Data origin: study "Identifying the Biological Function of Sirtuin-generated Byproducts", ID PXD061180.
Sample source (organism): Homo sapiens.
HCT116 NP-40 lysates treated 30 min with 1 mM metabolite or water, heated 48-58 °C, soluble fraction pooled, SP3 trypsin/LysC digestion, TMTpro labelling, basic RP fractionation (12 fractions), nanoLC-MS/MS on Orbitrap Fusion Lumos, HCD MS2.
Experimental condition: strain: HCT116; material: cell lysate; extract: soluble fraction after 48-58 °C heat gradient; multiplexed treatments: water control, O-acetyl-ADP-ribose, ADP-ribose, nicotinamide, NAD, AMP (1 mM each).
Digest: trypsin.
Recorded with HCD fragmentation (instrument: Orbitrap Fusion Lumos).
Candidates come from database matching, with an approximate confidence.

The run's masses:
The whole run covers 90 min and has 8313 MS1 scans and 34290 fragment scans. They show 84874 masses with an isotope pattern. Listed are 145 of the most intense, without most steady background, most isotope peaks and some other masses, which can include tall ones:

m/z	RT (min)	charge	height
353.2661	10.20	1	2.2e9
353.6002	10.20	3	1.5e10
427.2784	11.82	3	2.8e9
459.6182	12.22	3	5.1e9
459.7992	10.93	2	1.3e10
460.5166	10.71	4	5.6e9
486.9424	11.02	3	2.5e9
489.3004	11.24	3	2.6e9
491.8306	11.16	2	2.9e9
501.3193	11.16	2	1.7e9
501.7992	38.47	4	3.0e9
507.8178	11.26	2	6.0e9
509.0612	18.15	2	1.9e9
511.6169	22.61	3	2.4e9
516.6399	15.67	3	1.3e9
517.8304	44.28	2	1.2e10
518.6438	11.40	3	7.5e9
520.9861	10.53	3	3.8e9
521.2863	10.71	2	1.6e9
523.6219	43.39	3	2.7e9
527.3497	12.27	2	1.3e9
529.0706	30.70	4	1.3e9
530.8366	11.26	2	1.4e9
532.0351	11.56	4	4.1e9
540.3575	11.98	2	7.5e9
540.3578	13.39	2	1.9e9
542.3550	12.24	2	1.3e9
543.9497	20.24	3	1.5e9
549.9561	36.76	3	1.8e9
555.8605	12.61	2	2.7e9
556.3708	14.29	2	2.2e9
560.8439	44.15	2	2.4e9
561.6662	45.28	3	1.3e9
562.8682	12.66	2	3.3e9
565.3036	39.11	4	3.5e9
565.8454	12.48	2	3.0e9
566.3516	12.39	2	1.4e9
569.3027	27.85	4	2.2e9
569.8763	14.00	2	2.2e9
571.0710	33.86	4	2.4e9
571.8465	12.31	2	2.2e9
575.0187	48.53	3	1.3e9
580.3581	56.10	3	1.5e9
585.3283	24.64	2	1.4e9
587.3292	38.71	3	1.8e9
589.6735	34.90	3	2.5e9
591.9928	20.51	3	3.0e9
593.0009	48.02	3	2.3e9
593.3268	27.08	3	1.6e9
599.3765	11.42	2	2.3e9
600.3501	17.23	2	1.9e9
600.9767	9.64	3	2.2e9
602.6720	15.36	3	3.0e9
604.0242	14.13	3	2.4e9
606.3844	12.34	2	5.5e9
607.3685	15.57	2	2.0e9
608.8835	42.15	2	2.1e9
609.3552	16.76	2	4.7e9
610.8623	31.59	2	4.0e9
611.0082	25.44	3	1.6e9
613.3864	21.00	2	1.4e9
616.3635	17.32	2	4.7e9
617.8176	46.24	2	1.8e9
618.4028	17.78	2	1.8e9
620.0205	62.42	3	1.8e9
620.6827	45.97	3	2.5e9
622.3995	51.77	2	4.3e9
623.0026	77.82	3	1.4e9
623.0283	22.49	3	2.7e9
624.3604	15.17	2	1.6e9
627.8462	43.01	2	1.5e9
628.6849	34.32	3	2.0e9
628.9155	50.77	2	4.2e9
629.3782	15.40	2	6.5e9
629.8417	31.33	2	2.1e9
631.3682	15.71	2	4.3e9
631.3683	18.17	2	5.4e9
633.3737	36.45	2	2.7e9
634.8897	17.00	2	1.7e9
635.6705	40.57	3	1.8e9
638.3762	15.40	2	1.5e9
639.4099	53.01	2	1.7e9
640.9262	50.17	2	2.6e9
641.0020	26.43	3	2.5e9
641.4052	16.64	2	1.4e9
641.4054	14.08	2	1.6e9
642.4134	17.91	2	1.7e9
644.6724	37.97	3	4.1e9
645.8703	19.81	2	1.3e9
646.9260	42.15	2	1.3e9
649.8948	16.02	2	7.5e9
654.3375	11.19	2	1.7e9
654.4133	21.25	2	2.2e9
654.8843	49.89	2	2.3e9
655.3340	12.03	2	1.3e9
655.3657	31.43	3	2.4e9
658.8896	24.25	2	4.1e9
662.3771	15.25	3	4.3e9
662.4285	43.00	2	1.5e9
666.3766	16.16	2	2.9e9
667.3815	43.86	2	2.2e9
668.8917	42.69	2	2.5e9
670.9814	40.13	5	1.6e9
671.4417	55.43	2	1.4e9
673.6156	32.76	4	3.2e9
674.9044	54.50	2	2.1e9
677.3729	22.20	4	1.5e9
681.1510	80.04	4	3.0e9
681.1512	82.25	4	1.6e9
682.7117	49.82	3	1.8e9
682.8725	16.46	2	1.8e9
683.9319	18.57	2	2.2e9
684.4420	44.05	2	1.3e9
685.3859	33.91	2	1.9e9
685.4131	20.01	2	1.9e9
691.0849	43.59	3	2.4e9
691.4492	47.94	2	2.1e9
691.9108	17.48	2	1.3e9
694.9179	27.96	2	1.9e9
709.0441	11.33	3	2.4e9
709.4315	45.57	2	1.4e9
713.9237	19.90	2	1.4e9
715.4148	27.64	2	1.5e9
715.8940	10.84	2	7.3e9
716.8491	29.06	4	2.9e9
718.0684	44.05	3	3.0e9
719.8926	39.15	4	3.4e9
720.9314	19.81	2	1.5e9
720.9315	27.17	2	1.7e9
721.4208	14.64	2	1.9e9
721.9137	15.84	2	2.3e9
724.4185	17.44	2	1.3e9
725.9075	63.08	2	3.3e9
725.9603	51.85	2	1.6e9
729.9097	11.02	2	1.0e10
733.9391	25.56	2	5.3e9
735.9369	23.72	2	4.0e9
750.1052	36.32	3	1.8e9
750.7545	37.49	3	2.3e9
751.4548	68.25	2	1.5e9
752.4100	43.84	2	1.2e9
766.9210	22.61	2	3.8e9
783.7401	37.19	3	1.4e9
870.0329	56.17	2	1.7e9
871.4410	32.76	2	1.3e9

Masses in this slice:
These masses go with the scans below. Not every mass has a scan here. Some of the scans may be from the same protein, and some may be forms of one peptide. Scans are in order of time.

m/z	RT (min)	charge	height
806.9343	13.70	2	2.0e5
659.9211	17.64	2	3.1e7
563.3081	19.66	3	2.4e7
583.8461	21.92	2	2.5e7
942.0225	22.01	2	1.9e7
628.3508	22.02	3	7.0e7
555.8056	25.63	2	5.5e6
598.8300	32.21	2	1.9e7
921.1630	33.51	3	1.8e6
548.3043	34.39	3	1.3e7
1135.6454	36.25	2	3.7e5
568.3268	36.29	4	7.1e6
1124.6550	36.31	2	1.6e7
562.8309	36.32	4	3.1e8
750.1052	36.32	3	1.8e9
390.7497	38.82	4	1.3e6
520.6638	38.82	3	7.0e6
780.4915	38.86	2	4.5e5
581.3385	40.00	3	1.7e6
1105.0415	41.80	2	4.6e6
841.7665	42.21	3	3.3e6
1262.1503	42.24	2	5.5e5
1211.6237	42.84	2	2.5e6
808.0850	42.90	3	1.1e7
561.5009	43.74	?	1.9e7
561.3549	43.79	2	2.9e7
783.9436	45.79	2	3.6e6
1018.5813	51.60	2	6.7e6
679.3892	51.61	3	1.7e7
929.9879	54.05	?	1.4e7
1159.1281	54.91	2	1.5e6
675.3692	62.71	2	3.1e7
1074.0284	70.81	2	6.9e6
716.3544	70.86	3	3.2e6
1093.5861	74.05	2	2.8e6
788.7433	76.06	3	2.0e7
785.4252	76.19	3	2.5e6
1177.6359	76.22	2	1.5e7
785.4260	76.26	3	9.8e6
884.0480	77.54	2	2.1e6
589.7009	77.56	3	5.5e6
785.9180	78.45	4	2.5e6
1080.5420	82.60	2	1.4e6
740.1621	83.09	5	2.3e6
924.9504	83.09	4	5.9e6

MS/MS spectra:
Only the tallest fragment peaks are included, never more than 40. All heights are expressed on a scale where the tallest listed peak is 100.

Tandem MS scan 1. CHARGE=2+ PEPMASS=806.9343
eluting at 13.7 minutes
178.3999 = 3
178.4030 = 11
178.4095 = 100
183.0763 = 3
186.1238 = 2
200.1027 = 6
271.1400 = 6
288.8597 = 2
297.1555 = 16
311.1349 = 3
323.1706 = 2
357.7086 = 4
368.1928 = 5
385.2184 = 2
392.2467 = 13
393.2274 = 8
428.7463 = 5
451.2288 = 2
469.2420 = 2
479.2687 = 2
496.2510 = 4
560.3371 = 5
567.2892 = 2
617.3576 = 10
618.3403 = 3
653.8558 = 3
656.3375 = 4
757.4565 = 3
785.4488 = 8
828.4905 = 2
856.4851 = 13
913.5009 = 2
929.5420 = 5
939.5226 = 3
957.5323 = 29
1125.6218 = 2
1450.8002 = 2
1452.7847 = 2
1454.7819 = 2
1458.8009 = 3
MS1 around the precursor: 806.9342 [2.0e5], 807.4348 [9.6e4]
Ions assigned: 656.3375 y(7) | 392.2467 b(1) | 560.3371 b(3) | 617.3576 b(4) | 785.4488 b(6) | 856.4851 b(7) | 957.5323 b(8) | 1125.6218 b(10) | 1452.7847 b(13) | 271.1400 y(3)-H2O | 939.5226 b(8)-H2O | 757.4565 a(6) | 828.4905 a(7) | 929.5420 a(8) | 297.1555 int. PAQ | 323.1706 int. PAGP | 368.1928 int. PAQA | 496.2510 int. PAQAQ | 567.2892 int. PAQAQA
Best match: [TMTpro]-SPAGPAATPAQAQAA (prob. 0.99)

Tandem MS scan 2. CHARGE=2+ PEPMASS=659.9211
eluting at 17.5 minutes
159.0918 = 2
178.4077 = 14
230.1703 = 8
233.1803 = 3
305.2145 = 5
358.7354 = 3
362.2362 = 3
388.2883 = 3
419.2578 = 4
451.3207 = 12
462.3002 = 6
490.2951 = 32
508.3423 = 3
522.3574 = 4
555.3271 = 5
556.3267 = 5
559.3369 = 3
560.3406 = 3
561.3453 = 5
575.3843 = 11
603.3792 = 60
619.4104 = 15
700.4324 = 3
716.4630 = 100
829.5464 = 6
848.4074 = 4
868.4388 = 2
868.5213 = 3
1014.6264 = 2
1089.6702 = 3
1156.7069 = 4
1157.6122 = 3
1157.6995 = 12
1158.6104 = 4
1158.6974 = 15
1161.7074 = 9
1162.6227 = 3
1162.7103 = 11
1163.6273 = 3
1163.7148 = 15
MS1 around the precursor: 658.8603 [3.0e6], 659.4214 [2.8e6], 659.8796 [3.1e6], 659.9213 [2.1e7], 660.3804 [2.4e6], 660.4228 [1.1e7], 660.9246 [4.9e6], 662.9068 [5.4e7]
Ions assigned: 451.3207 y(1) | 522.3574 y(2) | 619.4104 y(3) | 716.4630 y(4) | 358.7354 y(4)++ | 829.5464 y(5) | 362.2362 b(1) | 419.2578 b(2) | 490.2951 b(3) | 603.3792 b(4) | 700.4324 b(5) | 868.5213 b(7) | 462.3002 a(3) | 575.3843 a(4) | 305.2145 intact tag
Best match: [TMTpro]-GGALPPAK[TMTpro] (prob. 0.99)

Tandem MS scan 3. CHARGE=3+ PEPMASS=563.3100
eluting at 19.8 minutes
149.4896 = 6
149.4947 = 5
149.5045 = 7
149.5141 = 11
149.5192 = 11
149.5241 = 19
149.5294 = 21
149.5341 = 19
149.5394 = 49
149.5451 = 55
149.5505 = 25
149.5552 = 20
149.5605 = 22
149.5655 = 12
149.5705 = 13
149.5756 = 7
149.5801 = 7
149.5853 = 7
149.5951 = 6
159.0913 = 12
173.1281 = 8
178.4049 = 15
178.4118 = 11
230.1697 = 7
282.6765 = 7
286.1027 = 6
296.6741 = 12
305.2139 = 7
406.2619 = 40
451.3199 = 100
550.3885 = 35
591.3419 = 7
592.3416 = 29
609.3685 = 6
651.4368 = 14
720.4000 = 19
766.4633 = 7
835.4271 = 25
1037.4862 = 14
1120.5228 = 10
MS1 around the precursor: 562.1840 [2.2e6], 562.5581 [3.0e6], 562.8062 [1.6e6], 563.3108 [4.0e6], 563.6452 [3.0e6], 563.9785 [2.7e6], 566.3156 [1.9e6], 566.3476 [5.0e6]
Ions assigned: 451.3199 y(1) | 550.3885 y(2) | 651.4368 y(3) | 766.4633 y(4) | 406.2619 b(1) | 592.3416 b(2) | 720.4000 b(3) | 835.4271 b(4) | 1037.4862 b(6) | 1120.5228 b(7)-H2O | 159.0913 immonium W | 305.2139 intact tag
Best match: [TMTpro]-TWQDSDTVK[TMTpro] (prob. 0.99)

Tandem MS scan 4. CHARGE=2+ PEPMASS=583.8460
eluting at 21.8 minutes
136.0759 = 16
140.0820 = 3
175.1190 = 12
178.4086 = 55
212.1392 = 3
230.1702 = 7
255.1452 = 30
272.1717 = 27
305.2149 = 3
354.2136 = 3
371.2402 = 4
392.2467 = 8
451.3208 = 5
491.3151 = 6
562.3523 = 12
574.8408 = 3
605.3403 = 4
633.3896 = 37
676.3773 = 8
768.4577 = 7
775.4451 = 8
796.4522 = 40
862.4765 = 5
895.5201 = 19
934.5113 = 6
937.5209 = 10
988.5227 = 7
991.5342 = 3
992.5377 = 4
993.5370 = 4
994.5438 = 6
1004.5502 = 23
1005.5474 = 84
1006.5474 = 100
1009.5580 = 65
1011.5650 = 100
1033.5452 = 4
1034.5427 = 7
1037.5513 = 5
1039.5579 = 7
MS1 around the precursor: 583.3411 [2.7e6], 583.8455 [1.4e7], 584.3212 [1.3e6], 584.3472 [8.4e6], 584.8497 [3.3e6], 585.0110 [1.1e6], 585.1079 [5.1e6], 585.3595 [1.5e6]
Ions assigned: 175.1190 y(1) | 272.1717 y(2) | 371.2402 y(3) | 605.3403 y(5) | 676.3773 y(6) | 775.4451 y(7) | 392.2467 b(1) | 491.3151 b(2) | 562.3523 b(3) | 633.3896 b(4) | 796.4522 b(5) | 895.5201 b(6) | 255.1452 y(2)-NH3 | 354.2136 y(3)-NH3 | 768.4577 a(5) | 574.8408 precursor-H2O++ | 136.0759 immonium Y | 305.2149 intact tag
Best match: [TMTpro]-SVAAYVPR (prob. 0.99)

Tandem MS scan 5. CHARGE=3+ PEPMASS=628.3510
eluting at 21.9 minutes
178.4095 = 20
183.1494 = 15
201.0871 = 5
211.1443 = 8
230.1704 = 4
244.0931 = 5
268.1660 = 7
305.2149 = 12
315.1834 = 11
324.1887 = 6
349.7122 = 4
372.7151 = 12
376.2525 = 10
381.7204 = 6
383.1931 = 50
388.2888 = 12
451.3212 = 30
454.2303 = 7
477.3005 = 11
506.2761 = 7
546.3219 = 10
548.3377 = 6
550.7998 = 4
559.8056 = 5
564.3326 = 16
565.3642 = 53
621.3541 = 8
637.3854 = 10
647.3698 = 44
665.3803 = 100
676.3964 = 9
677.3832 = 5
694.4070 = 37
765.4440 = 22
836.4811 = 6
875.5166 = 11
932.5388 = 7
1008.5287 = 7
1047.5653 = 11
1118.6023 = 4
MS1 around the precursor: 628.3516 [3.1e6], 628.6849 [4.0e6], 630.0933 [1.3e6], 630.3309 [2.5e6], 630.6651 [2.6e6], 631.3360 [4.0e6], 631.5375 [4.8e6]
Ions assigned: 451.3212 y(1) | 565.3642 y(2) | 694.4070 y(3) | 765.4440 y(4) | 836.4811 y(5) | 1008.5287 y(7) | 376.2525 b(1) | 477.3005 b(2) | 564.3326 b(3) | 665.3803 b(4) | 875.5166 b(6) | 932.5388 b(7) | 1047.5653 b(8) | 1118.6023 b(9) | 548.3377 y(2)-NH3 | 676.3964 y(3)-H2O | 677.3832 y(3)-NH3 | 546.3219 b(3)-H2O | 647.3698 b(4)-H2O | 637.3854 a(4) | 183.1494 int. PL-CO | 201.0871 int. AE | 211.1443 int. PL | 244.0931 int. EN | 268.1660 int. PLG | 383.1931 int. PLGD | 454.2303 int. PLGDA | 305.2149 intact tag
Best match: [TMTpro]-ATSTPLGDAAENK[TMTpro] (prob. 0.99)

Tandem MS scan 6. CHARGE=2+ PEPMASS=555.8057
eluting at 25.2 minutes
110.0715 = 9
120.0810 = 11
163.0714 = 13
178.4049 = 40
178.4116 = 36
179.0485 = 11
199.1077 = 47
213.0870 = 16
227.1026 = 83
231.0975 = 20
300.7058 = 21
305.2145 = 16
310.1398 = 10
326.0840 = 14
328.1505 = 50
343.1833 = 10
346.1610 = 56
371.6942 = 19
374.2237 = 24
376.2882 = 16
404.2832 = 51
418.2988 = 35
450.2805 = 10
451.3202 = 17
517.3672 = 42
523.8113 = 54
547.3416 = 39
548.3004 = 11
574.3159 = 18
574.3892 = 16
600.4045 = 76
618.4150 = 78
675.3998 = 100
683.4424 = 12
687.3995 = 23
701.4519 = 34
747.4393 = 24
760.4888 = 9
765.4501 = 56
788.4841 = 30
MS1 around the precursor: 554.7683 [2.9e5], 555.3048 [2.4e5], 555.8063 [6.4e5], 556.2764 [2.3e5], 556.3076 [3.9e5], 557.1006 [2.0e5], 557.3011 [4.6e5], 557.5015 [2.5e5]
Ions assigned: 346.1610 y(3) | 404.2832 b(1) | 517.3672 b(2) | 618.4150 b(3) | 765.4501 b(4) | 231.0975 y(2)-H2O | 328.1505 y(3)-H2O | 600.4045 b(3)-H2O | 701.4519 b(4)-CH4SO | 747.4393 b(4)-H2O | 376.2882 a(1) | 305.2145 intact tag
Best match: [TMTpro]-VLTM[Oxidation]PET (prob. 0.95)

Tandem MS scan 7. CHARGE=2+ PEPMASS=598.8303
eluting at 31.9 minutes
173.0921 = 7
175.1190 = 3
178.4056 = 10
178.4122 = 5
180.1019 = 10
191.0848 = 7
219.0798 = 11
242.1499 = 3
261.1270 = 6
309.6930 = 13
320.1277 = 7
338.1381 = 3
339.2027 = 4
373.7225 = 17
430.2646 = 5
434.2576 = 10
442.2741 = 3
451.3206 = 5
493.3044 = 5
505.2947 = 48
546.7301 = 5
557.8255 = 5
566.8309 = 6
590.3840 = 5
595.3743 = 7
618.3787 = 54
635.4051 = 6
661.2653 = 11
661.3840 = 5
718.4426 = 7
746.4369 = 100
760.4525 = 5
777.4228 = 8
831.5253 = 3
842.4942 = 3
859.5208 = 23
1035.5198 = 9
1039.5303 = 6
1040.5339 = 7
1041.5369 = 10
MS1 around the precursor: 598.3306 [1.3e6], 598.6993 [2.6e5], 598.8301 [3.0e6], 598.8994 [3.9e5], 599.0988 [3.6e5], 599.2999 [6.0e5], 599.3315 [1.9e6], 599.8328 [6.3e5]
Ions assigned: 338.1381 y(3) | 434.2576 b(1) | 505.2947 b(2) | 618.3787 b(3) | 746.4369 b(4) | 859.5208 b(5) | 173.0921 y(2)-H2O | 320.1277 y(3)-H2O | 842.4942 b(5)-NH3 | 590.3840 a(3) | 718.4426 a(4) | 831.5253 a(5) | 566.8309 precursor-CH4SO++ | 191.0848 int. M[Oxidation]A-CO | 219.0798 int. M[Oxidation]A | 242.1499 int. LQ | 261.1270 int. LM[Oxidation]
Best match: [TMTpro]-EALQLM[Oxidation]AT (prob. 0.99)

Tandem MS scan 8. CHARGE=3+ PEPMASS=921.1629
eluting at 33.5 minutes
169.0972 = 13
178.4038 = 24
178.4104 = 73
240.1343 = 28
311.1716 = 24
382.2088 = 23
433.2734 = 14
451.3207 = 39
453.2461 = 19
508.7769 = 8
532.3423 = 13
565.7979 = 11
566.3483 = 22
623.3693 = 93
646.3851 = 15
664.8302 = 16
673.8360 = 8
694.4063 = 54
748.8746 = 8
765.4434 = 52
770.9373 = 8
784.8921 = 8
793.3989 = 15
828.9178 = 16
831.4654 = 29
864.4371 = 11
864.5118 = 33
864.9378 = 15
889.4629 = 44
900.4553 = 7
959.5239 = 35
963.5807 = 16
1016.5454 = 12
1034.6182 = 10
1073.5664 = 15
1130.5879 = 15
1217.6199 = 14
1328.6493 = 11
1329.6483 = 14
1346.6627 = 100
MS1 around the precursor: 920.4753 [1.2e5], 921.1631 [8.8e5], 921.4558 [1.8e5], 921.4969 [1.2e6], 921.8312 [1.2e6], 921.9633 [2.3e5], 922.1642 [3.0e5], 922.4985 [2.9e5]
Ions assigned: 451.3207 y(1) | 566.3483 y(2) | 623.3693 y(3) | 694.4063 y(4) | 765.4434 y(5) | 864.5118 y(6) | 963.5807 y(7) | 1034.6182 y(8) | 433.2734 b(1) | 532.3423 b(2) | 646.3851 b(3) | 831.4654 b(5) | 959.5239 b(6) | 1016.5454 b(7) | 1073.5664 b(8) | 1130.5879 b(9) | 1217.6199 b(10) | 1346.6627 b(11) | 1328.6493 b(11)-H2O | 1329.6483 b(11)-NH3 | 169.0972 int. PA | 240.1343 int. PAA | 311.1716 int. PAAA | 382.2088 int. PAAAA | 453.2461 int. PAAAAA
Best match: [TMTpro]-QVNGQQGGGSEPAAAAAVVAAGDK[TMTpro] (prob. 0.99)

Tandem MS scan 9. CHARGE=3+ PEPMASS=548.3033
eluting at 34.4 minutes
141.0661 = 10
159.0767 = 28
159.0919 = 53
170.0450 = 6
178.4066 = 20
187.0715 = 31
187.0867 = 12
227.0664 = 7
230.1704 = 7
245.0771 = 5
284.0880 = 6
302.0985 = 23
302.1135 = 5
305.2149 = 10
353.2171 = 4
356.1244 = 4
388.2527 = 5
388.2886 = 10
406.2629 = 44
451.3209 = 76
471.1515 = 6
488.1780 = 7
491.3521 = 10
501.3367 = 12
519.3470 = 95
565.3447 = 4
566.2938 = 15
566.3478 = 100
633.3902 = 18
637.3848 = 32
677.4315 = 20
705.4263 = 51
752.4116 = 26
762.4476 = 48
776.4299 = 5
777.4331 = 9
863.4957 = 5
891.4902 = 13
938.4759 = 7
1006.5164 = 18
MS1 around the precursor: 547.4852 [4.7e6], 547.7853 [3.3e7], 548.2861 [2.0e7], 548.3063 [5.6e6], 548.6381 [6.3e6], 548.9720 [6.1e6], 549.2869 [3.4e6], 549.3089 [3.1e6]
Ions assigned: 451.3209 y(1) | 566.3478 y(2) | 637.3848 y(3) | 752.4116 y(4) | 938.4759 y(6) | 406.2629 b(1) | 519.3470 b(2) | 705.4263 b(3) | 762.4476 b(4) | 891.4902 b(5) | 1006.5164 b(6) | 501.3367 b(2)-H2O | 491.3521 a(2) | 677.4315 a(3) | 863.4957 a(5) | 159.0767 int. GE-CO | 187.0715 int. GE | 227.0664 int. ED-H2O | 245.0771 int. ED | 284.0880 int. GED-H2O | 302.0985 int. GED | 488.1780 int. WGED | 159.0919 immonium W | 305.2149 intact tag
Best match: [TMTpro]-TLWGEDADK[TMTpro] (prob. 0.99)

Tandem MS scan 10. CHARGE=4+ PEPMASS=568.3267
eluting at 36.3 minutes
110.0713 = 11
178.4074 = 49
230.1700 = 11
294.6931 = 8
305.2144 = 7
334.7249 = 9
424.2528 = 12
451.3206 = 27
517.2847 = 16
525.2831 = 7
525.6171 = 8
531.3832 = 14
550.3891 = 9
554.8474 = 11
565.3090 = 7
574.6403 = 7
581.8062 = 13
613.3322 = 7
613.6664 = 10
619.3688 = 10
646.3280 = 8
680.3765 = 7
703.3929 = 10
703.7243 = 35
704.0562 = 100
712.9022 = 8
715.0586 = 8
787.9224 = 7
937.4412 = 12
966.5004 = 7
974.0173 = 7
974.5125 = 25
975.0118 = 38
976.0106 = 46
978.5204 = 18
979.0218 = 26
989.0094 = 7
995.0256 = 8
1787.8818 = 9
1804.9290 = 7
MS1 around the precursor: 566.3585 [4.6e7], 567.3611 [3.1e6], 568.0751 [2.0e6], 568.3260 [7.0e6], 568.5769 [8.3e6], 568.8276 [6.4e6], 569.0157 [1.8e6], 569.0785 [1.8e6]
Ions assigned: 451.3206 y(1) | 550.3891 y(2) | 517.2847 y(6)++ | 581.8062 y(7)++ | 646.3280 y(8)++ | 554.8474 b(4)++ | 619.3688 b(5)++ | 305.2144 intact tag
Best match: [TMTpro]-K[TMTpro]LEEEGEQFVK[TMTpro] + a sodium ion in place of a proton (+21.982 Da) (site open) (prob. 0.40)

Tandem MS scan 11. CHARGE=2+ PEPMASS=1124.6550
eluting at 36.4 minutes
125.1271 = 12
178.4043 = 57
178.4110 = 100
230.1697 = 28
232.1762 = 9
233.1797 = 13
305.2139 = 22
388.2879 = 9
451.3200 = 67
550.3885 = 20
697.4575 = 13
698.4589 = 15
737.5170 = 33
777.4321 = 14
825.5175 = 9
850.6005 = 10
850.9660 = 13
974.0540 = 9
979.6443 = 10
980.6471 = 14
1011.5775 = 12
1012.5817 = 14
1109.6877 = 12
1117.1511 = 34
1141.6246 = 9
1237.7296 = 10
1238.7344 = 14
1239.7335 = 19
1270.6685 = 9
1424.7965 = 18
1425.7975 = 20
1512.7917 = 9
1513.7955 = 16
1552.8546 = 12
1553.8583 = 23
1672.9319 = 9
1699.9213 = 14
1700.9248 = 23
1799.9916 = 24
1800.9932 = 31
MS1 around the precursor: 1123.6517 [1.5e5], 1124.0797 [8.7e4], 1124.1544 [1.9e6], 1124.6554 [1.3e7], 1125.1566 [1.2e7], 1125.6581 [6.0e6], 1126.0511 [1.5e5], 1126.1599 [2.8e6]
Ions assigned: 451.3200 y(1) | 550.3885 y(2) | 697.4575 y(3) | 825.5175 y(4) | 1011.5775 y(6) | 737.5170 b(1) | 850.6005 b(2) | 979.6443 b(3) | 1237.7296 b(5) | 305.2139 intact tag | 1012.5817 y(6) M+1 | 1238.7344 b(5) M+1 | 1239.7335 b(5) M+2
Best match: [TMTpro]-K[TMTpro]LEEEGEQFVK[TMTpro] (prob. 0.99)

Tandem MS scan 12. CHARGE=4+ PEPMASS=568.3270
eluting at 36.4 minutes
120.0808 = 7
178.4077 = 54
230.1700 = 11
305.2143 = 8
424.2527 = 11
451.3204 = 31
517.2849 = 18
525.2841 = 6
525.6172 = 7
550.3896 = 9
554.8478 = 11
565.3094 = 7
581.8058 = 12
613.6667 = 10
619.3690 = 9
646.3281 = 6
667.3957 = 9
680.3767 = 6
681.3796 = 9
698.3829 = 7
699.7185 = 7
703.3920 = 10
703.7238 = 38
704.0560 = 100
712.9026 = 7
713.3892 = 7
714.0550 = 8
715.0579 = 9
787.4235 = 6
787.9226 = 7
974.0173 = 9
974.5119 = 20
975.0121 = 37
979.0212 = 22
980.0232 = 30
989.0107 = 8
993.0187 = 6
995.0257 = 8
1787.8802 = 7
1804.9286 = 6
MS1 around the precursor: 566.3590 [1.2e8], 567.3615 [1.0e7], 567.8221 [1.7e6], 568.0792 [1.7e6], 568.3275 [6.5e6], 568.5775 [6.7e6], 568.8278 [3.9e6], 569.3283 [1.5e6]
Ions assigned: 451.3204 y(1) | 550.3896 y(2) | 517.2849 y(6)++ | 581.8058 y(7)++ | 646.3281 y(8)++ | 554.8478 b(4)++ | 619.3690 b(5)++ | 787.4235 b(8)++ | 120.0808 immonium F | 305.2143 intact tag | 787.9226 b(8)++ M+1
Best match: [TMTpro]-K[TMTpro]LEEEGEQFVK[TMTpro] with a sodium ion in place of a proton (+21.982 Da); the site is not settled (prob. 0.90)

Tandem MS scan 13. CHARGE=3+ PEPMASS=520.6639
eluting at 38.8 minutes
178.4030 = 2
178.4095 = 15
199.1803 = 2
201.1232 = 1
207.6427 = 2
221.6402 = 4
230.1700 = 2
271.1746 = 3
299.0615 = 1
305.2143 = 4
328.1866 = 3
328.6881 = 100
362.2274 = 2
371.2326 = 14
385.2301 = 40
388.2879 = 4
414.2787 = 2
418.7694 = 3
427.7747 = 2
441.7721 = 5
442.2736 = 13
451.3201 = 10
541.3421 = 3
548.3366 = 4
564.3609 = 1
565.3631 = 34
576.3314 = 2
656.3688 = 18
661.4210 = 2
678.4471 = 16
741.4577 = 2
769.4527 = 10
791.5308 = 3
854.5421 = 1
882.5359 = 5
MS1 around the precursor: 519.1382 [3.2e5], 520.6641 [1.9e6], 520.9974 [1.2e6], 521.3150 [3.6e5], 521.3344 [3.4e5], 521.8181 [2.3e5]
Ions assigned: 451.3201 y(1) | 565.3631 y(2) | 678.4471 y(3) | 791.5308 y(4) | 442.2736 b(1) | 221.6402 b(1)++ | 541.3421 b(2) | 271.1746 b(2)++ | 656.3688 b(3) | 328.6881 b(3)++ | 769.4527 b(4) | 385.2301 b(4)++ | 882.5359 b(5) | 441.7721 b(5)++ | 548.3366 y(2)-NH3 | 661.4210 y(3)-NH3 | 414.2787 a(1) | 741.4577 a(4) | 854.5421 a(5) | 328.1866 int. VDL | 305.2143 intact tag
Best match: [TMTpro]-HVDLLINK[TMTpro] (prob. 0.99)

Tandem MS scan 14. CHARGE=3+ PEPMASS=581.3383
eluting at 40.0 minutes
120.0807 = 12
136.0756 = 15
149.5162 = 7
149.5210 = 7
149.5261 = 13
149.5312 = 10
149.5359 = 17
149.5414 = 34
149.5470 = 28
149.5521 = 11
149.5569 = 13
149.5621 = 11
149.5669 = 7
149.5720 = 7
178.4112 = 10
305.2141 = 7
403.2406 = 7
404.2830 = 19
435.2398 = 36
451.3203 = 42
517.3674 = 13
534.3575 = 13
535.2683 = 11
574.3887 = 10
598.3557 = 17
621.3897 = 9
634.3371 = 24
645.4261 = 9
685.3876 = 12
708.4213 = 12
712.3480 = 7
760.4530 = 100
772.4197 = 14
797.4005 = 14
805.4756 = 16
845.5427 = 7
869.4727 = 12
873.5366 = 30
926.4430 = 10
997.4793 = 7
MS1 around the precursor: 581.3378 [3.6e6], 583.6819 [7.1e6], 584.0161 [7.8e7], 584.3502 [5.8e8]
Ions assigned: 451.3203 y(1) | 598.3557 y(2) | 685.3876 y(3) | 772.4197 y(4) | 869.4727 y(5) | 435.2398 y(5)++ | 404.2830 b(1) | 517.3674 b(2) | 574.3887 b(3) | 645.4261 b(4) | 760.4530 b(5) | 873.5366 b(6) | 534.3575 y(2)-CH4SO | 621.3897 y(3)-CH4SO | 708.4213 y(4)-CH4SO | 805.4756 y(5)-CH4SO | 403.2406 y(5)-CH4SO++ | 845.5427 a(6) | 305.2141 intact tag
Best match: [TMTpro]-VLGADLPSSM[Oxidation]K[TMTpro] (prob. 0.99)

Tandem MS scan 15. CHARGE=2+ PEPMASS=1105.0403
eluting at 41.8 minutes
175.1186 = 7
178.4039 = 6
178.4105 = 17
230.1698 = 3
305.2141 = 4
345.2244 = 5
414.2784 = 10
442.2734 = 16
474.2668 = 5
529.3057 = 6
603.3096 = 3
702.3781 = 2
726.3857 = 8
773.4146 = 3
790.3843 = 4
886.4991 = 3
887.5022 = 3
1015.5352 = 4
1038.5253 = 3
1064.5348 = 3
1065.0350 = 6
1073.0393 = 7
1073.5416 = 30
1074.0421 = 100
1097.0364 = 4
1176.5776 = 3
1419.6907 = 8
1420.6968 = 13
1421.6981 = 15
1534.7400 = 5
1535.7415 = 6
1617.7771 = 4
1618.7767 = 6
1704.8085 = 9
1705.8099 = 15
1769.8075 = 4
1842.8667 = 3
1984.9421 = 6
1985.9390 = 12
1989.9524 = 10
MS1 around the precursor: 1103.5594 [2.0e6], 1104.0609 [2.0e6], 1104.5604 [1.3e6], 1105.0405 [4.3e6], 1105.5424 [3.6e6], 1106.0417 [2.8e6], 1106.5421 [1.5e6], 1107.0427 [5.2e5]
Ions assigned: 175.1186 y(1) | 345.2244 y(3) | 474.2668 y(4) | 603.3096 y(5) | 702.3781 y(6) | 773.4146 y(7) | 886.4991 y(8) | 1015.5352 y(9) | 1419.6907 y(12) | 442.2734 b(1) | 529.3057 b(2) | 790.3843 b(4) | 726.3857 b(4)-CH4SO | 414.2784 a(1) | 1073.0393 precursor-CH4SO++ | 305.2141 intact tag | 887.5022 y(8) M+1 | 1420.6968 y(12) M+1 | 1421.6981 y(12) M+2
Best match: [TMTpro]-HSM[Oxidation]NPFC[Carbamidomethyl]EIAVEEAVR (prob. 0.99)

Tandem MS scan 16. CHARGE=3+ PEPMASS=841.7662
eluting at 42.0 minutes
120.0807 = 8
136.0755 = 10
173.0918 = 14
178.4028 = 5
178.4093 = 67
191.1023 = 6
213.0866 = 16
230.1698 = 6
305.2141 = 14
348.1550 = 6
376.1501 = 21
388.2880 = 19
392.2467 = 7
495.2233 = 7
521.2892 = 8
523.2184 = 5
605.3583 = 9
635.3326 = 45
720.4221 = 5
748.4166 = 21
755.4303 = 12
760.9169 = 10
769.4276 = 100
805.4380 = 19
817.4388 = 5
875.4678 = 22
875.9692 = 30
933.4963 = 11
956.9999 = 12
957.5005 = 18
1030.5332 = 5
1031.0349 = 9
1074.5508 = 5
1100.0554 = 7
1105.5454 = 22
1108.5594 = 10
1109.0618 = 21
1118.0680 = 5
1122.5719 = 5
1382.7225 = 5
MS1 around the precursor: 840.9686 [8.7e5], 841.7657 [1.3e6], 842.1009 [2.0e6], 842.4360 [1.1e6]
Ions assigned: 191.1023 y(2) | 392.2467 b(1) | 521.2892 b(2) | 635.3326 b(3) | 748.4166 b(4) | 805.4380 b(5) | 933.4963 b(6) | 1105.5454 b(8) | 769.4276 b(9)++ | 875.4678 b(11)++ | 956.9999 b(12)++ | 1030.5332 b(13)++ | 173.0918 y(2)-H2O | 760.9169 b(9)-NH3++ | 1108.5594 b(15)-H2O++ | 1109.0618 b(15)-NH3++ | 720.4221 a(4) | 213.0866 int. PD | 376.1501 int. PDY | 523.2184 int. PDYF | 605.3583 int. GDK[TMTpro] | 120.0807 immonium F | 136.0755 immonium Y | 305.2141 intact tag | 875.9692 b(11)++ M+1 | 957.5005 b(12)++ M+1 | 1031.0349 b(13)++ M+1
Best match: [TMTpro]-SENLGQGDK[TMTpro]PDYFSSVAT (prob. 0.99)

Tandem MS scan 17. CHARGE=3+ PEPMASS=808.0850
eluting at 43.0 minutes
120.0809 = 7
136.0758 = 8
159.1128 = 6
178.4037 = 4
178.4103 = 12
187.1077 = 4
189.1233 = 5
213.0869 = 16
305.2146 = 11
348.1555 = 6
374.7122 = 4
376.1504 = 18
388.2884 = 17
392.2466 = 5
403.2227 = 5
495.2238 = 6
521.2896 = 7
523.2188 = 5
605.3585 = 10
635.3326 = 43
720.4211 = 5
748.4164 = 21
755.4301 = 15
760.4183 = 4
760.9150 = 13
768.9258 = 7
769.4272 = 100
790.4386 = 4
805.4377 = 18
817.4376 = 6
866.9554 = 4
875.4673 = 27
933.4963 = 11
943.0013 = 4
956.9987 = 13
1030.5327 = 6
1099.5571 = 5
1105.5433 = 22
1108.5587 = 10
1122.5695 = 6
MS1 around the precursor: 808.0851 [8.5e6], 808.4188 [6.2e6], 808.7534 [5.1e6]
Relative to scan 16, the neutral mass is about 101.04 Da lighter. Shared peaks include scan 16's b(4), b(5), b(6), b(8), b(9)++, b(11)++, b(12)++ and b(13)++.
Ions assigned: 189.1233 y(2) | 392.2466 b(1) | 521.2896 b(2) | 635.3326 b(3) | 748.4164 b(4) | 805.4377 b(5) | 933.4963 b(6) | 1105.5433 b(8) | 769.4272 b(9)++ | 875.4673 b(11)++ | 956.9987 b(12)++ | 1030.5327 b(13)++ | 760.4183 b(9)-H2O++ | 760.9150 b(9)-NH3++ | 866.9554 b(11)-NH3++ | 1108.5587 b(15)-H2O++ | 720.4211 a(4) | 159.1128 int. SV-CO | 187.1077 int. SV | 213.0869 int. PD | 376.1504 int. PDY | 523.2188 int. PDYF | 605.3585 int. GDK[TMTpro] | 120.0809 immonium F | 136.0758 immonium Y | 305.2146 intact tag
Best match: [TMTpro]-SENLGQGDK[TMTpro]PDYFSSVA (prob. 0.99)

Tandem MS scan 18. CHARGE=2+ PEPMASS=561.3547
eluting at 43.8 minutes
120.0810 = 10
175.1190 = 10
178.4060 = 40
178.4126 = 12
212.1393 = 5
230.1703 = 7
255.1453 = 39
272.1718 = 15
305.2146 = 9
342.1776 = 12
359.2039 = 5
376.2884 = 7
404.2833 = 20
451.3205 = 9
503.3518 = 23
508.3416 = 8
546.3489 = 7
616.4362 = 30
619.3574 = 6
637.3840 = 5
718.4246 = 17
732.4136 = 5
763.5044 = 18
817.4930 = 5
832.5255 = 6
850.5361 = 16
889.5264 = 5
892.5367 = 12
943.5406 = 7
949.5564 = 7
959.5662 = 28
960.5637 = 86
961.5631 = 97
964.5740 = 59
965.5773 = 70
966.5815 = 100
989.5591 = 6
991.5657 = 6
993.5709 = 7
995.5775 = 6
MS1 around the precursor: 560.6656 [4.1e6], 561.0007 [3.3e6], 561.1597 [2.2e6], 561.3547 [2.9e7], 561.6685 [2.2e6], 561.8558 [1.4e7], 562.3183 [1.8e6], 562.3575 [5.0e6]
Ions assigned: 175.1190 y(1) | 272.1718 y(2) | 359.2039 y(3) | 619.3574 y(5) | 718.4246 y(6) | 404.2833 b(1) | 503.3518 b(2) | 616.4362 b(3) | 763.5044 b(4) | 850.5361 b(5) | 255.1453 y(2)-NH3 | 342.1776 y(3)-NH3 | 832.5255 b(5)-H2O | 376.2884 a(1) | 120.0810 immonium F | 305.2146 intact tag
Best match: [TMTpro]-VVLFSPR (prob. 0.85); or [TMTpro]-VVIFSPR (prob. 0.15)
Leucine and isoleucine cannot be told apart here.

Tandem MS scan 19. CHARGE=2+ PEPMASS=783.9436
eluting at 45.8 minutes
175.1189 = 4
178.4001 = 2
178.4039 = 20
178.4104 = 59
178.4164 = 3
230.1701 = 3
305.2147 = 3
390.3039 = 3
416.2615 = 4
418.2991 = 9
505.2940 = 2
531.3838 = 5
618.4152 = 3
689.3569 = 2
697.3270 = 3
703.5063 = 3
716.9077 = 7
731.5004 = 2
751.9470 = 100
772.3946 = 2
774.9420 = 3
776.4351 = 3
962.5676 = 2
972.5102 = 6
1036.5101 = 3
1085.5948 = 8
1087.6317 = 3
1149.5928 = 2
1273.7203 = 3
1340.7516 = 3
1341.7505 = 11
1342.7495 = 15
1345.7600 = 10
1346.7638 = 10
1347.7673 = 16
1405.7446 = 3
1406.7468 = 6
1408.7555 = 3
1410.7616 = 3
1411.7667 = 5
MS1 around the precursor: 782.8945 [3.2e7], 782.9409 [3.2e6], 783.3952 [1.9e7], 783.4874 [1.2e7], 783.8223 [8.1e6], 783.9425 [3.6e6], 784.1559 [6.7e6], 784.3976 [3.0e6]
Ions assigned: 175.1189 y(1) | 416.2615 y(3) | 689.3569 y(6) | 1036.5101 y(9) | 1149.5928 y(10) | 418.2991 b(1) | 531.3838 b(2) | 618.4152 b(3) | 731.5004 b(4) | 772.3946 y(7)-CH4SO | 972.5102 y(9)-CH4SO | 1085.5948 y(10)-CH4SO | 1087.6317 b(8)-CH4SO | 390.3039 a(1) | 703.5063 a(4) | 751.9470 precursor-CH4SO++ | 774.9420 precursor-H2O++ | 305.2147 intact tag
Best match: [TMTpro]-LISLM[Oxidation]SGELQR (prob. 0.90)

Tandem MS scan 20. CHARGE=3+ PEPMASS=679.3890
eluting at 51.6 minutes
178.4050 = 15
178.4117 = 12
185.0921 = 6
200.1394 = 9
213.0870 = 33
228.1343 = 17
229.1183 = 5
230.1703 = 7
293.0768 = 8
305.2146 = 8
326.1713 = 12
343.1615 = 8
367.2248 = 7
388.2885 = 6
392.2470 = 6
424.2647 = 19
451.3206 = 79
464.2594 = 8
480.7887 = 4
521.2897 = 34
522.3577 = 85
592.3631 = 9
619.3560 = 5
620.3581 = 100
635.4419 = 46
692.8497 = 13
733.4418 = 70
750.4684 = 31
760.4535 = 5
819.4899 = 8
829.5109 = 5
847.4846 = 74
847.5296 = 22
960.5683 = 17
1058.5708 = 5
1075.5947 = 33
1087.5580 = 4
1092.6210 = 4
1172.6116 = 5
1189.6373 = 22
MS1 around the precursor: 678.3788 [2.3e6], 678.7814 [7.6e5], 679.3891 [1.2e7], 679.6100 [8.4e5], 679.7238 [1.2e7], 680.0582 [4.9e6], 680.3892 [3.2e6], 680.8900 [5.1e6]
Ions assigned: 451.3206 y(1) | 522.3577 y(2) | 635.4419 y(3) | 750.4684 y(4) | 847.5296 y(5) | 424.2647 y(5)++ | 392.2470 b(1) | 521.2897 b(2) | 620.3581 b(3) | 733.4418 b(4) | 847.4846 b(5) | 960.5683 b(6) | 1075.5947 b(7) | 1189.6373 b(8) | 367.2248 y(4)-NH3++ | 829.5109 y(5)-H2O | 1058.5708 b(7)-NH3 | 1172.6116 b(8)-NH3 | 592.3631 a(3) | 819.4899 a(5) | 185.0921 int. PD-CO | 200.1394 int. LN-CO | 213.0870 int. PD | 228.1343 int. LN | 229.1183 int. EV | 326.1713 int. PDL | 343.1615 int. NID | 305.2146 intact tag
Best match: [TMTpro]-SEVLNIDNPDLAK[TMTpro] (prob. 0.99)

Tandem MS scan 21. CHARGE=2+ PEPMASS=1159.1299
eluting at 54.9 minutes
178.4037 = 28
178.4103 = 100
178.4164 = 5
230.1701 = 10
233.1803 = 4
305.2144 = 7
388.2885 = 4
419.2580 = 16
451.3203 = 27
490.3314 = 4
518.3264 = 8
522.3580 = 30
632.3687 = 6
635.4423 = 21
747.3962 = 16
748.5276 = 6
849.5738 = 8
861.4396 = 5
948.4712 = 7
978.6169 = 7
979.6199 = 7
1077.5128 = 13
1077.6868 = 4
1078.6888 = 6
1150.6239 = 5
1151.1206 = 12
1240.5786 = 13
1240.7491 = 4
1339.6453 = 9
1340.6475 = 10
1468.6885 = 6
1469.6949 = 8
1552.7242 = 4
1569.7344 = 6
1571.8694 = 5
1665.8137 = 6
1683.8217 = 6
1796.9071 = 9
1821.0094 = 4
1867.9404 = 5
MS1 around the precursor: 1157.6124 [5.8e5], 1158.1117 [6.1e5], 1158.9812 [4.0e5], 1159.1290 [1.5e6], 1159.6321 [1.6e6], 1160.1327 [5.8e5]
Ions assigned: 451.3203 y(1) | 522.3580 y(2) | 635.4423 y(3) | 748.5276 y(4) | 849.5738 y(5) | 978.6169 y(6) | 1077.6868 y(7) | 1240.7491 y(8) | 419.2580 b(1) | 518.3264 b(2) | 632.3687 b(3) | 747.3962 b(4) | 861.4396 b(5) | 948.4712 b(6) | 1077.5128 b(7) | 1240.5786 b(8) | 1339.6453 b(9) | 1468.6885 b(10) | 1569.7344 b(11) | 1552.7242 b(11)-NH3 | 490.3314 a(2) | 1150.6239 precursor-NH3++ | 305.2144 intact tag | 979.6199 y(6) M+1 | 1078.6888 y(7) M+1 | 1151.1206 precursor-NH3++ M+1 | 1340.6475 b(9) M+1 | 1469.6949 b(10) M+1
Best match: [TMTpro]-NVNDNSEYVETIIAK[TMTpro] (prob. 0.99)

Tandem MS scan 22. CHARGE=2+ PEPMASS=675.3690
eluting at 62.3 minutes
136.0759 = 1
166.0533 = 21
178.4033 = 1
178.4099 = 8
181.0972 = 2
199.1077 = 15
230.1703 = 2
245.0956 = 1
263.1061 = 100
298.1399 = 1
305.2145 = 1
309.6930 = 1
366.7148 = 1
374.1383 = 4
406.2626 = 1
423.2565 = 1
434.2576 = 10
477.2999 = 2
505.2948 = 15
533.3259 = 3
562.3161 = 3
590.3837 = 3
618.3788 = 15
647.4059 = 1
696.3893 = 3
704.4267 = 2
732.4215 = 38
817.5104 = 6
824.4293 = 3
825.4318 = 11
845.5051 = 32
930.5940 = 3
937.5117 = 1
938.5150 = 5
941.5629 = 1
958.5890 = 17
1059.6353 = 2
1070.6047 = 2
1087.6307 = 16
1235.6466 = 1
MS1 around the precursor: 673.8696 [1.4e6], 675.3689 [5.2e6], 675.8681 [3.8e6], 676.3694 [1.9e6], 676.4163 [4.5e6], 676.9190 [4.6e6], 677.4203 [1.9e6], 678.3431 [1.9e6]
Ions assigned: 166.0533 y(1) | 263.1061 y(2) | 434.2576 b(1) | 505.2948 b(2) | 618.3788 b(3) | 732.4215 b(4) | 845.5051 b(5) | 958.5890 b(6) | 1087.6307 b(7) | 199.1077 y(2)-CH4SO | 245.0956 y(2)-H2O | 374.1383 y(3)-H2O | 941.5629 b(6)-NH3 | 1070.6047 b(7)-NH3 | 406.2626 a(1) | 477.2999 a(2) | 590.3837 a(3) | 704.4267 a(4) | 817.5104 a(5) | 930.5940 a(6) | 1059.6353 a(7) | 305.2145 intact tag
Best match: [TMTpro]-EAINLLEPM[Oxidation] (prob. 0.99)

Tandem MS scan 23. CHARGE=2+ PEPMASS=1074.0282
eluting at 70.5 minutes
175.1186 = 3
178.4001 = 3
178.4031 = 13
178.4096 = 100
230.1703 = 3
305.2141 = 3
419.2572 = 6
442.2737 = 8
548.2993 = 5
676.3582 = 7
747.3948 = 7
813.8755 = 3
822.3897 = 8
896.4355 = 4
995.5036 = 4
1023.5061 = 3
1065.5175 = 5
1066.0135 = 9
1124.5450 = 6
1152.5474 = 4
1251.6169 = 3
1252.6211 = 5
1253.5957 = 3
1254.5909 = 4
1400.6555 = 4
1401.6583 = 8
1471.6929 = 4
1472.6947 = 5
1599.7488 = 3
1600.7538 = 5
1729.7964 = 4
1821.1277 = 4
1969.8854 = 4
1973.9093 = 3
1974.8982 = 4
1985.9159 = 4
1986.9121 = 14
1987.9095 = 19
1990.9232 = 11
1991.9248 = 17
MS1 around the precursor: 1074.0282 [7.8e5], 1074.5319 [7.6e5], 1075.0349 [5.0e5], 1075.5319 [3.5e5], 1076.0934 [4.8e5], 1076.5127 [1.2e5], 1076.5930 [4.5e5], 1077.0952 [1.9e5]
Ions assigned: 175.1186 y(1) | 896.4355 y(7) | 995.5036 y(8) | 1124.5450 y(9) | 1253.5957 y(10) | 1400.6555 y(11) | 1471.6929 y(12) | 1599.7488 y(13) | 419.2572 b(1) | 548.2993 b(2) | 676.3582 b(3) | 747.3948 b(4) | 1023.5061 b(6) | 1152.5474 b(7) | 1251.6169 b(8) | 1065.5175 precursor-NH3++ | 305.2141 intact tag | 1066.0135 precursor-NH3++ M+1 | 1252.6211 b(8) M+1 | 1254.5909 y(10) M+1 | 1472.6947 y(12) M+1
Best match: [TMTpro]-NEQAFEEVFQNANFR (prob. 0.99)

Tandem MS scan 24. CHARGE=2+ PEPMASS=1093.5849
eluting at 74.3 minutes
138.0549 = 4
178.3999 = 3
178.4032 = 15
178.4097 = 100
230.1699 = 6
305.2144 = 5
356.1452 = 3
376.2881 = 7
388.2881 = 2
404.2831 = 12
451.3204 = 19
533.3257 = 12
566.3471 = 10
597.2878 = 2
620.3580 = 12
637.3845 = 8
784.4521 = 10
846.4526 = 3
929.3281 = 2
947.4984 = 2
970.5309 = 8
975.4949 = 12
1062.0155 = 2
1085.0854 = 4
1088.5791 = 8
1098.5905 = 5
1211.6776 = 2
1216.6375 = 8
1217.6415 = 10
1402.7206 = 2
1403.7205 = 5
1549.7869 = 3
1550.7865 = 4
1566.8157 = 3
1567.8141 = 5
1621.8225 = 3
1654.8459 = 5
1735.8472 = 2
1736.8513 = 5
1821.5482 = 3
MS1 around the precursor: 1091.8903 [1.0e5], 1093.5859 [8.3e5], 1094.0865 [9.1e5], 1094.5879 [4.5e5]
Ions assigned: 451.3204 y(1) | 566.3471 y(2) | 637.3845 y(3) | 784.4521 y(4) | 970.5309 y(5) | 1098.5905 y(6) | 1211.6776 y(7) | 1566.8157 y(10) | 404.2831 b(1) | 533.3257 b(2) | 620.3580 b(3) | 846.4526 b(5) | 975.4949 b(6) | 1088.5791 b(7) | 1216.6375 b(8) | 1402.7206 b(9) | 1549.7869 b(10) | 1735.8472 b(12) | 376.2881 a(1) | 947.4984 a(6) | 356.1452 int. PEE | 597.2878 int. PEEIQ | 305.2144 intact tag | 1217.6415 b(8) M+1 | 1550.7865 b(10) M+1 | 1567.8141 y(10) M+1
Best match: [TMTpro]-VESPEEIQWFADK[TMTpro] (prob. 0.99)

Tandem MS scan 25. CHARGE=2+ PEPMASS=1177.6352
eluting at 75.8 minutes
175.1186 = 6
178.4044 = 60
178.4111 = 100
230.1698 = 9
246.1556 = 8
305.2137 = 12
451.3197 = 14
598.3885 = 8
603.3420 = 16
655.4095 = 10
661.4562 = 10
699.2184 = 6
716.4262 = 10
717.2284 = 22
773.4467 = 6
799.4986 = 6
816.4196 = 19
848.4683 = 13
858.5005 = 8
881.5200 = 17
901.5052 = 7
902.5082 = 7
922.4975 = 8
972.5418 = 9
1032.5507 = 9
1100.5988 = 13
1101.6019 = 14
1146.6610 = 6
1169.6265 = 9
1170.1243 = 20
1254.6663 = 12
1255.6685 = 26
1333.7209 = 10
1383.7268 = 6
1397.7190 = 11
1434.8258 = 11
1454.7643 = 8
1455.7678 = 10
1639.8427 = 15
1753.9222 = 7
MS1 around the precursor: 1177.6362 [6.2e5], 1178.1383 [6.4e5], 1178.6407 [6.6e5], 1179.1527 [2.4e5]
Ions assigned: 175.1186 y(1) | 246.1556 y(2) | 816.4196 y(7) | 1254.6663 y(11) | 603.3420 b(3) | 716.4262 b(4) | 773.4467 b(5) | 901.5052 b(6) | 972.5418 b(7) | 1100.5988 b(8) | 305.2137 intact tag | 902.5082 b(6) M+1 | 1101.6019 b(8) M+1
Best match: [TMTpro]-PSNIGQAQPIIDQLAEEAR (prob. 0.99)

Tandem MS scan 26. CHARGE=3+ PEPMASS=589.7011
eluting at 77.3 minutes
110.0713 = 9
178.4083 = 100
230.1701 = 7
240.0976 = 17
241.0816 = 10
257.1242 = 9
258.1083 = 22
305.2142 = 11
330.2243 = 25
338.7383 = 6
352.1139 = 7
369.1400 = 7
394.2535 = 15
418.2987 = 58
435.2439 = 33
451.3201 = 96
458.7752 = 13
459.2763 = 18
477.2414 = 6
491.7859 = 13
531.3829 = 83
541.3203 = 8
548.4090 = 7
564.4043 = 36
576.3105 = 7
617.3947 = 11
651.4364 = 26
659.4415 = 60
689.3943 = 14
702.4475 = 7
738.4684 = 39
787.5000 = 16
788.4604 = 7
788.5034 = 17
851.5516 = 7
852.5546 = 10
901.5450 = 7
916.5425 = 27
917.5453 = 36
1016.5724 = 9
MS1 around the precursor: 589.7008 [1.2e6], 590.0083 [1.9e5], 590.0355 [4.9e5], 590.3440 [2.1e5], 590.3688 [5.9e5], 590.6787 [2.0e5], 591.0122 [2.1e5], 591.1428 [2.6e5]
Ions assigned: 451.3201 y(1) | 564.4043 y(2) | 651.4364 y(3) | 738.4684 y(4) | 851.5516 y(5) | 418.2987 b(1) | 531.3829 b(2) | 659.4415 b(3) | 787.5000 b(4) | 916.5425 b(5) | 240.0976 int. QE-H2O | 257.1242 int. QQ | 258.1083 int. QE | 305.2142 intact tag
Best match: [TMTpro]-LIQQELSSLK[TMTpro] (prob. 0.99)

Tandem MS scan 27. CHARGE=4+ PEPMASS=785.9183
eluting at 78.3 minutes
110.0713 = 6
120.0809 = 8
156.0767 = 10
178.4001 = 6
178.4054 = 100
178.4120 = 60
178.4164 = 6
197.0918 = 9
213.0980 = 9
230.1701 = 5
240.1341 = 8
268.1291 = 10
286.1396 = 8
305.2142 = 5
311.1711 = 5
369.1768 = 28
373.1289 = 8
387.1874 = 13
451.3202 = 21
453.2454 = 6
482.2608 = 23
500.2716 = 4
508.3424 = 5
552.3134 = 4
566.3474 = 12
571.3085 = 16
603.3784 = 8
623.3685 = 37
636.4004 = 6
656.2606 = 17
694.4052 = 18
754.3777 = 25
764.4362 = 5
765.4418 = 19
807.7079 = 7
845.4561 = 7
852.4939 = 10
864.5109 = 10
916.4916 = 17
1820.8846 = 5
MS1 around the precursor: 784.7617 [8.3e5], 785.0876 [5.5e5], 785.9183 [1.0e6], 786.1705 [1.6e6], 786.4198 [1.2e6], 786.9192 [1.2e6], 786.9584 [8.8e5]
Compared with scan 8, the neutral mass is about 379.18 Da heavier. The peaks in common include scan 8's y(1), y(2), y(3), y(4), y(5) and y(6).
Ions assigned: 451.3202 y(1) | 566.3474 y(2) | 623.3685 y(3) | 694.4052 y(4) | 765.4418 y(5) | 864.5109 y(6) | 286.1396 b(3) | 387.1874 b(4) | 500.2716 b(5) | 571.3085 b(6) | 197.0918 b(2)-H2O | 268.1291 b(3)-H2O | 369.1768 b(4)-H2O | 482.2608 b(5)-H2O | 240.1341 int. PAA | 311.1711 int. PAAA | 453.2454 int. PAAAAA | 305.2142 intact tag
Best match: [Acetyl]-ATATIALQVNGQQGGGSEPAAAAAVVAAGDK[TMTpro] (prob. 0.90)

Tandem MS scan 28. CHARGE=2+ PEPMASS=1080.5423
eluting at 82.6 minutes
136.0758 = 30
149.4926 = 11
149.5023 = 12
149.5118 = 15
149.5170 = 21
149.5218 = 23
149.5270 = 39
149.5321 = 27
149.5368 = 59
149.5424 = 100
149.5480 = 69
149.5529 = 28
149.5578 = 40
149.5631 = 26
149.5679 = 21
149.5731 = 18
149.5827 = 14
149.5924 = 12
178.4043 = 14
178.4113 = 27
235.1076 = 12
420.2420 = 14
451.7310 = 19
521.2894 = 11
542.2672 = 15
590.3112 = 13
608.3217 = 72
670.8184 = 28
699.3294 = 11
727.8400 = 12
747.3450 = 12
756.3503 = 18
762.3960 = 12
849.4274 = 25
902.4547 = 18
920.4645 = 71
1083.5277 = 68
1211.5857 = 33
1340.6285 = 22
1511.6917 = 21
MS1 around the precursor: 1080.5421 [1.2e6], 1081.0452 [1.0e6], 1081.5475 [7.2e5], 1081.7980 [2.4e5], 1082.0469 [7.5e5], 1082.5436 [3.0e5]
Ions assigned: 420.2420 b(1) | 521.2894 b(2) | 608.3217 b(3) | 762.3960 b(5) | 849.4274 b(6) | 920.4645 b(7) | 1083.5277 b(8) | 1211.5857 b(9) | 1340.6285 b(10) | 1511.6917 b(13) | 590.3112 b(3)-H2O | 902.4547 b(7)-H2O | 136.0758 immonium Y
Best match: [TMTpro]-DTSPGSAYQEGGGLYALGL (prob. 0.99)

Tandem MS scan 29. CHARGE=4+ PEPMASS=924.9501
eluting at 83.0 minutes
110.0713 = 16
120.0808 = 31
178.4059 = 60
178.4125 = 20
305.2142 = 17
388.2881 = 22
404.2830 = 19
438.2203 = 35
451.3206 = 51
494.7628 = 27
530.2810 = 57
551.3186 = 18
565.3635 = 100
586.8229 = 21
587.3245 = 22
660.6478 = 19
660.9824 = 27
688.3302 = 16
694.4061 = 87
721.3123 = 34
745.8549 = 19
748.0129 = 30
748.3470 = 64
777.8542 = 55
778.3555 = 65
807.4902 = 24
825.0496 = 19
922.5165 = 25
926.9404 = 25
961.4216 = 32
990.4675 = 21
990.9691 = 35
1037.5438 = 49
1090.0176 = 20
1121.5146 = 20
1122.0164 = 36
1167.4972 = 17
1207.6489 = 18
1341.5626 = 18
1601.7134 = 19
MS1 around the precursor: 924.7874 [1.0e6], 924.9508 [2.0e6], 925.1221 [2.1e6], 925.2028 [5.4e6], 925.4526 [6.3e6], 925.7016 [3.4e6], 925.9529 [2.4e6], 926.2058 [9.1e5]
Ions assigned: 451.3206 y(1) | 565.3635 y(2) | 694.4061 y(3) | 807.4902 y(4) | 922.5165 y(5) | 1037.5438 y(6) | 1207.6489 y(8) | 404.2830 b(1) | 551.3186 b(2) | 1167.4972 b(7) | 721.3123 b(9)++ | 777.8542 b(10)++ | 990.4675 b(14)++ | 660.6478 b(14)+++ | 1121.5146 b(16)++ | 748.0129 b(16)+++ | 688.3302 int. PTVQFD | 110.0713 immonium H | 120.0808 immonium F | 305.2142 intact tag | 660.9824 b(14)+++ M+1 | 748.3470 b(16)+++ M+1 | 778.3555 b(10)++ M+1 | 990.9691 b(14)++ M+1 | 1122.0164 b(16)++ M+1
Best match: [TMTpro]-VM[Oxidation]PC[Carbamidomethyl]EDDHHLPTVQFDFTGIDDLENK[TMTpro] (prob. 0.99)

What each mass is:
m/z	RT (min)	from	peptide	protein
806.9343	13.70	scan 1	[TMTpro]-SPAGPAATPAQAQAA	TCOF1
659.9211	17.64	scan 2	[TMTpro]-GGALPPAK[TMTpro]	TCOF1
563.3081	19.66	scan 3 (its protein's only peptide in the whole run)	[TMTpro]-TWQDSDTVK[TMTpro]	TOR1AIP2 (rests on one peptide)
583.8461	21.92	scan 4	[TMTpro]-SVAAYVPR	OXSM
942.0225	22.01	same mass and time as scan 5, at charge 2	[TMTpro]-ATSTPLGDAAENK[TMTpro]	OXSM
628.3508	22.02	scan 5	[TMTpro]-ATSTPLGDAAENK[TMTpro]	OXSM
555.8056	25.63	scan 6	[TMTpro]-VLTM[Oxidation]PET	PSMD1
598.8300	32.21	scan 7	[TMTpro]-EALQLM[Oxidation]AT	PSMD1
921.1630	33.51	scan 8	[TMTpro]-QVNGQQGGGSEPAAAAAVVAAGDK[TMTpro]	PUF60
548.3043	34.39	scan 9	[TMTpro]-TLWGEDADK[TMTpro]	RPA1
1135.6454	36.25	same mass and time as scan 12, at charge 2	[TMTpro]-K[TMTpro]LEEEGEQFVK[TMTpro] and a sodium ion in place of a proton (+21.982 Da), position not fixed by the fragments	SCP2
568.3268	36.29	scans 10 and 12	[TMTpro]-K[TMTpro]LEEEGEQFVK[TMTpro] with a sodium ion in place of a proton (+21.982 Da); the site is not settled	SCP2
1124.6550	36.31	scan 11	[TMTpro]-K[TMTpro]LEEEGEQFVK[TMTpro]	SCP2
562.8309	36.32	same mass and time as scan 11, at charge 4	[TMTpro]-K[TMTpro]LEEEGEQFVK[TMTpro]	SCP2
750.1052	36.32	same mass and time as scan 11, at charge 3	[TMTpro]-K[TMTpro]LEEEGEQFVK[TMTpro]	SCP2
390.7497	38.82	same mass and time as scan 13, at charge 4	[TMTpro]-HVDLLINK[TMTpro]	SCP2
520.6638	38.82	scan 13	[TMTpro]-HVDLLINK[TMTpro]	SCP2
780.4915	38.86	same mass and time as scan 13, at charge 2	[TMTpro]-HVDLLINK[TMTpro]	SCP2
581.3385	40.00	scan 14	[TMTpro]-VLGADLPSSM[Oxidation]K[TMTpro]	TCOF1
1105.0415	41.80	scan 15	[TMTpro]-HSM[Oxidation]NPFC[Carbamidomethyl]EIAVEEAVR	ETFB
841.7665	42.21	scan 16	[TMTpro]-SENLGQGDK[TMTpro]PDYFSSVAT	RPA1
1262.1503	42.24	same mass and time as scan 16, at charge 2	[TMTpro]-SENLGQGDK[TMTpro]PDYFSSVAT	RPA1
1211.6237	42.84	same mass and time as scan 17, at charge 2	[TMTpro]-SENLGQGDK[TMTpro]PDYFSSVA	RPA1
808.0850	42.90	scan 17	[TMTpro]-SENLGQGDK[TMTpro]PDYFSSVA	RPA1
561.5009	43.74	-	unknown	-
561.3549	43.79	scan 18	[TMTpro]-VVLFSPR	TYW5 (or a close relative)
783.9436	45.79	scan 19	[TMTpro]-LISLM[Oxidation]SGELQR	C2CD5
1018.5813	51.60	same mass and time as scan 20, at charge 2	[TMTpro]-SEVLNIDNPDLAK[TMTpro]	TYW5
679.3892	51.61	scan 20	[TMTpro]-SEVLNIDNPDLAK[TMTpro]	TYW5
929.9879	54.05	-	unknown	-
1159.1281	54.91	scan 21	[TMTpro]-NVNDNSEYVETIIAK[TMTpro]	PSMD1
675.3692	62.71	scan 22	[TMTpro]-EAINLLEPM[Oxidation]	PSMD1
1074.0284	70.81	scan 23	[TMTpro]-NEQAFEEVFQNANFR	RPA1
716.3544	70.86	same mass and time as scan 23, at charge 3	[TMTpro]-NEQAFEEVFQNANFR	RPA1
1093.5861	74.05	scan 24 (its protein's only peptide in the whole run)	[TMTpro]-VESPEEIQWFADK[TMTpro]	CLYBL (rests on one peptide)
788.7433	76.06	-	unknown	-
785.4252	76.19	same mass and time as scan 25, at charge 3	[TMTpro]-PSNIGQAQPIIDQLAEEAR	PUF60
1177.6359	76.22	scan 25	[TMTpro]-PSNIGQAQPIIDQLAEEAR	PUF60
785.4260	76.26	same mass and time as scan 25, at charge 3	[TMTpro]-PSNIGQAQPIIDQLAEEAR	PUF60
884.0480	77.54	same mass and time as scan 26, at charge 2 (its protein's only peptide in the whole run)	[TMTpro]-LIQQELSSLK[TMTpro]	AP4E1 (rests on one peptide)
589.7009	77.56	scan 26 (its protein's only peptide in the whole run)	[TMTpro]-LIQQELSSLK[TMTpro]	AP4E1 (rests on one peptide)
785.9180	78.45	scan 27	[Acetyl]-ATATIALQVNGQQGGGSEPAAAAAVVAAGDK[TMTpro]	PUF60
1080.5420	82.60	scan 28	[TMTpro]-DTSPGSAYQEGGGLYALGL	PSMD1
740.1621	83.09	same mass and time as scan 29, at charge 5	[TMTpro]-VM[Oxidation]PC[Carbamidomethyl]EDDHHLPTVQFDFTGIDDLENK[TMTpro]	RPA1
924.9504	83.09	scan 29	[TMTpro]-VM[Oxidation]PC[Carbamidomethyl]EDDHHLPTVQFDFTGIDDLENK[TMTpro]	RPA1

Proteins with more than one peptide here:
- Scans 1, 2 and 14: 3 peptides of Treacle protein (TCOF1, Q13428). These scans cover residues 112-122, 254-261 and 967-981 of its 1488 residues.
- Scans 4 and 5: 2 peptides of 3-oxoacyl-[acyl-carrier-protein] synthase, mitochondrial (OXSM, Q9NWU1). These scans cover residues 87-94 and 349-361 of its 459 residues.
- Scans 6, 7, 21, 22 and 28: 5 peptides of 26S proteasome non-ATPase regulatory subunit 1 (PSMD1, Q99460). These scans cover residues 89-103, 418-425, 430-448, 667-675 and 891-897 of its 953 residues.
- Scans 8, 25 and 27: 3 peptides of Poly(U)-binding-splicing factor PUF60 (PUF60, Q9UHX1). These scans cover residues 2-32 and 205-223 of its 559 residues.
- Scans 9, 16, 17, 23 and 29: 5 peptides of Replication protein A 70 kDa DNA-binding subunit (RPA1, P27694). These scans cover residues 286-311, 359-367, 450-467 and 554-568 of its 616 residues.
- Scans 11, 12 and 13: 2 peptides of Sterol carrier protein 2 (SCP2, P22307). These scans cover residues 143-150 and 443-453 of its 547 residues. Scan 10 may belong here too.
- Scans 18 and 20: 2 peptides of tRNA wybutosine-synthesizing protein 5 (TYW5, A2RUC4). These scans cover residues 177-183 and 195-207 of its 315 residues. 1 of the peptides could also come from a close relative.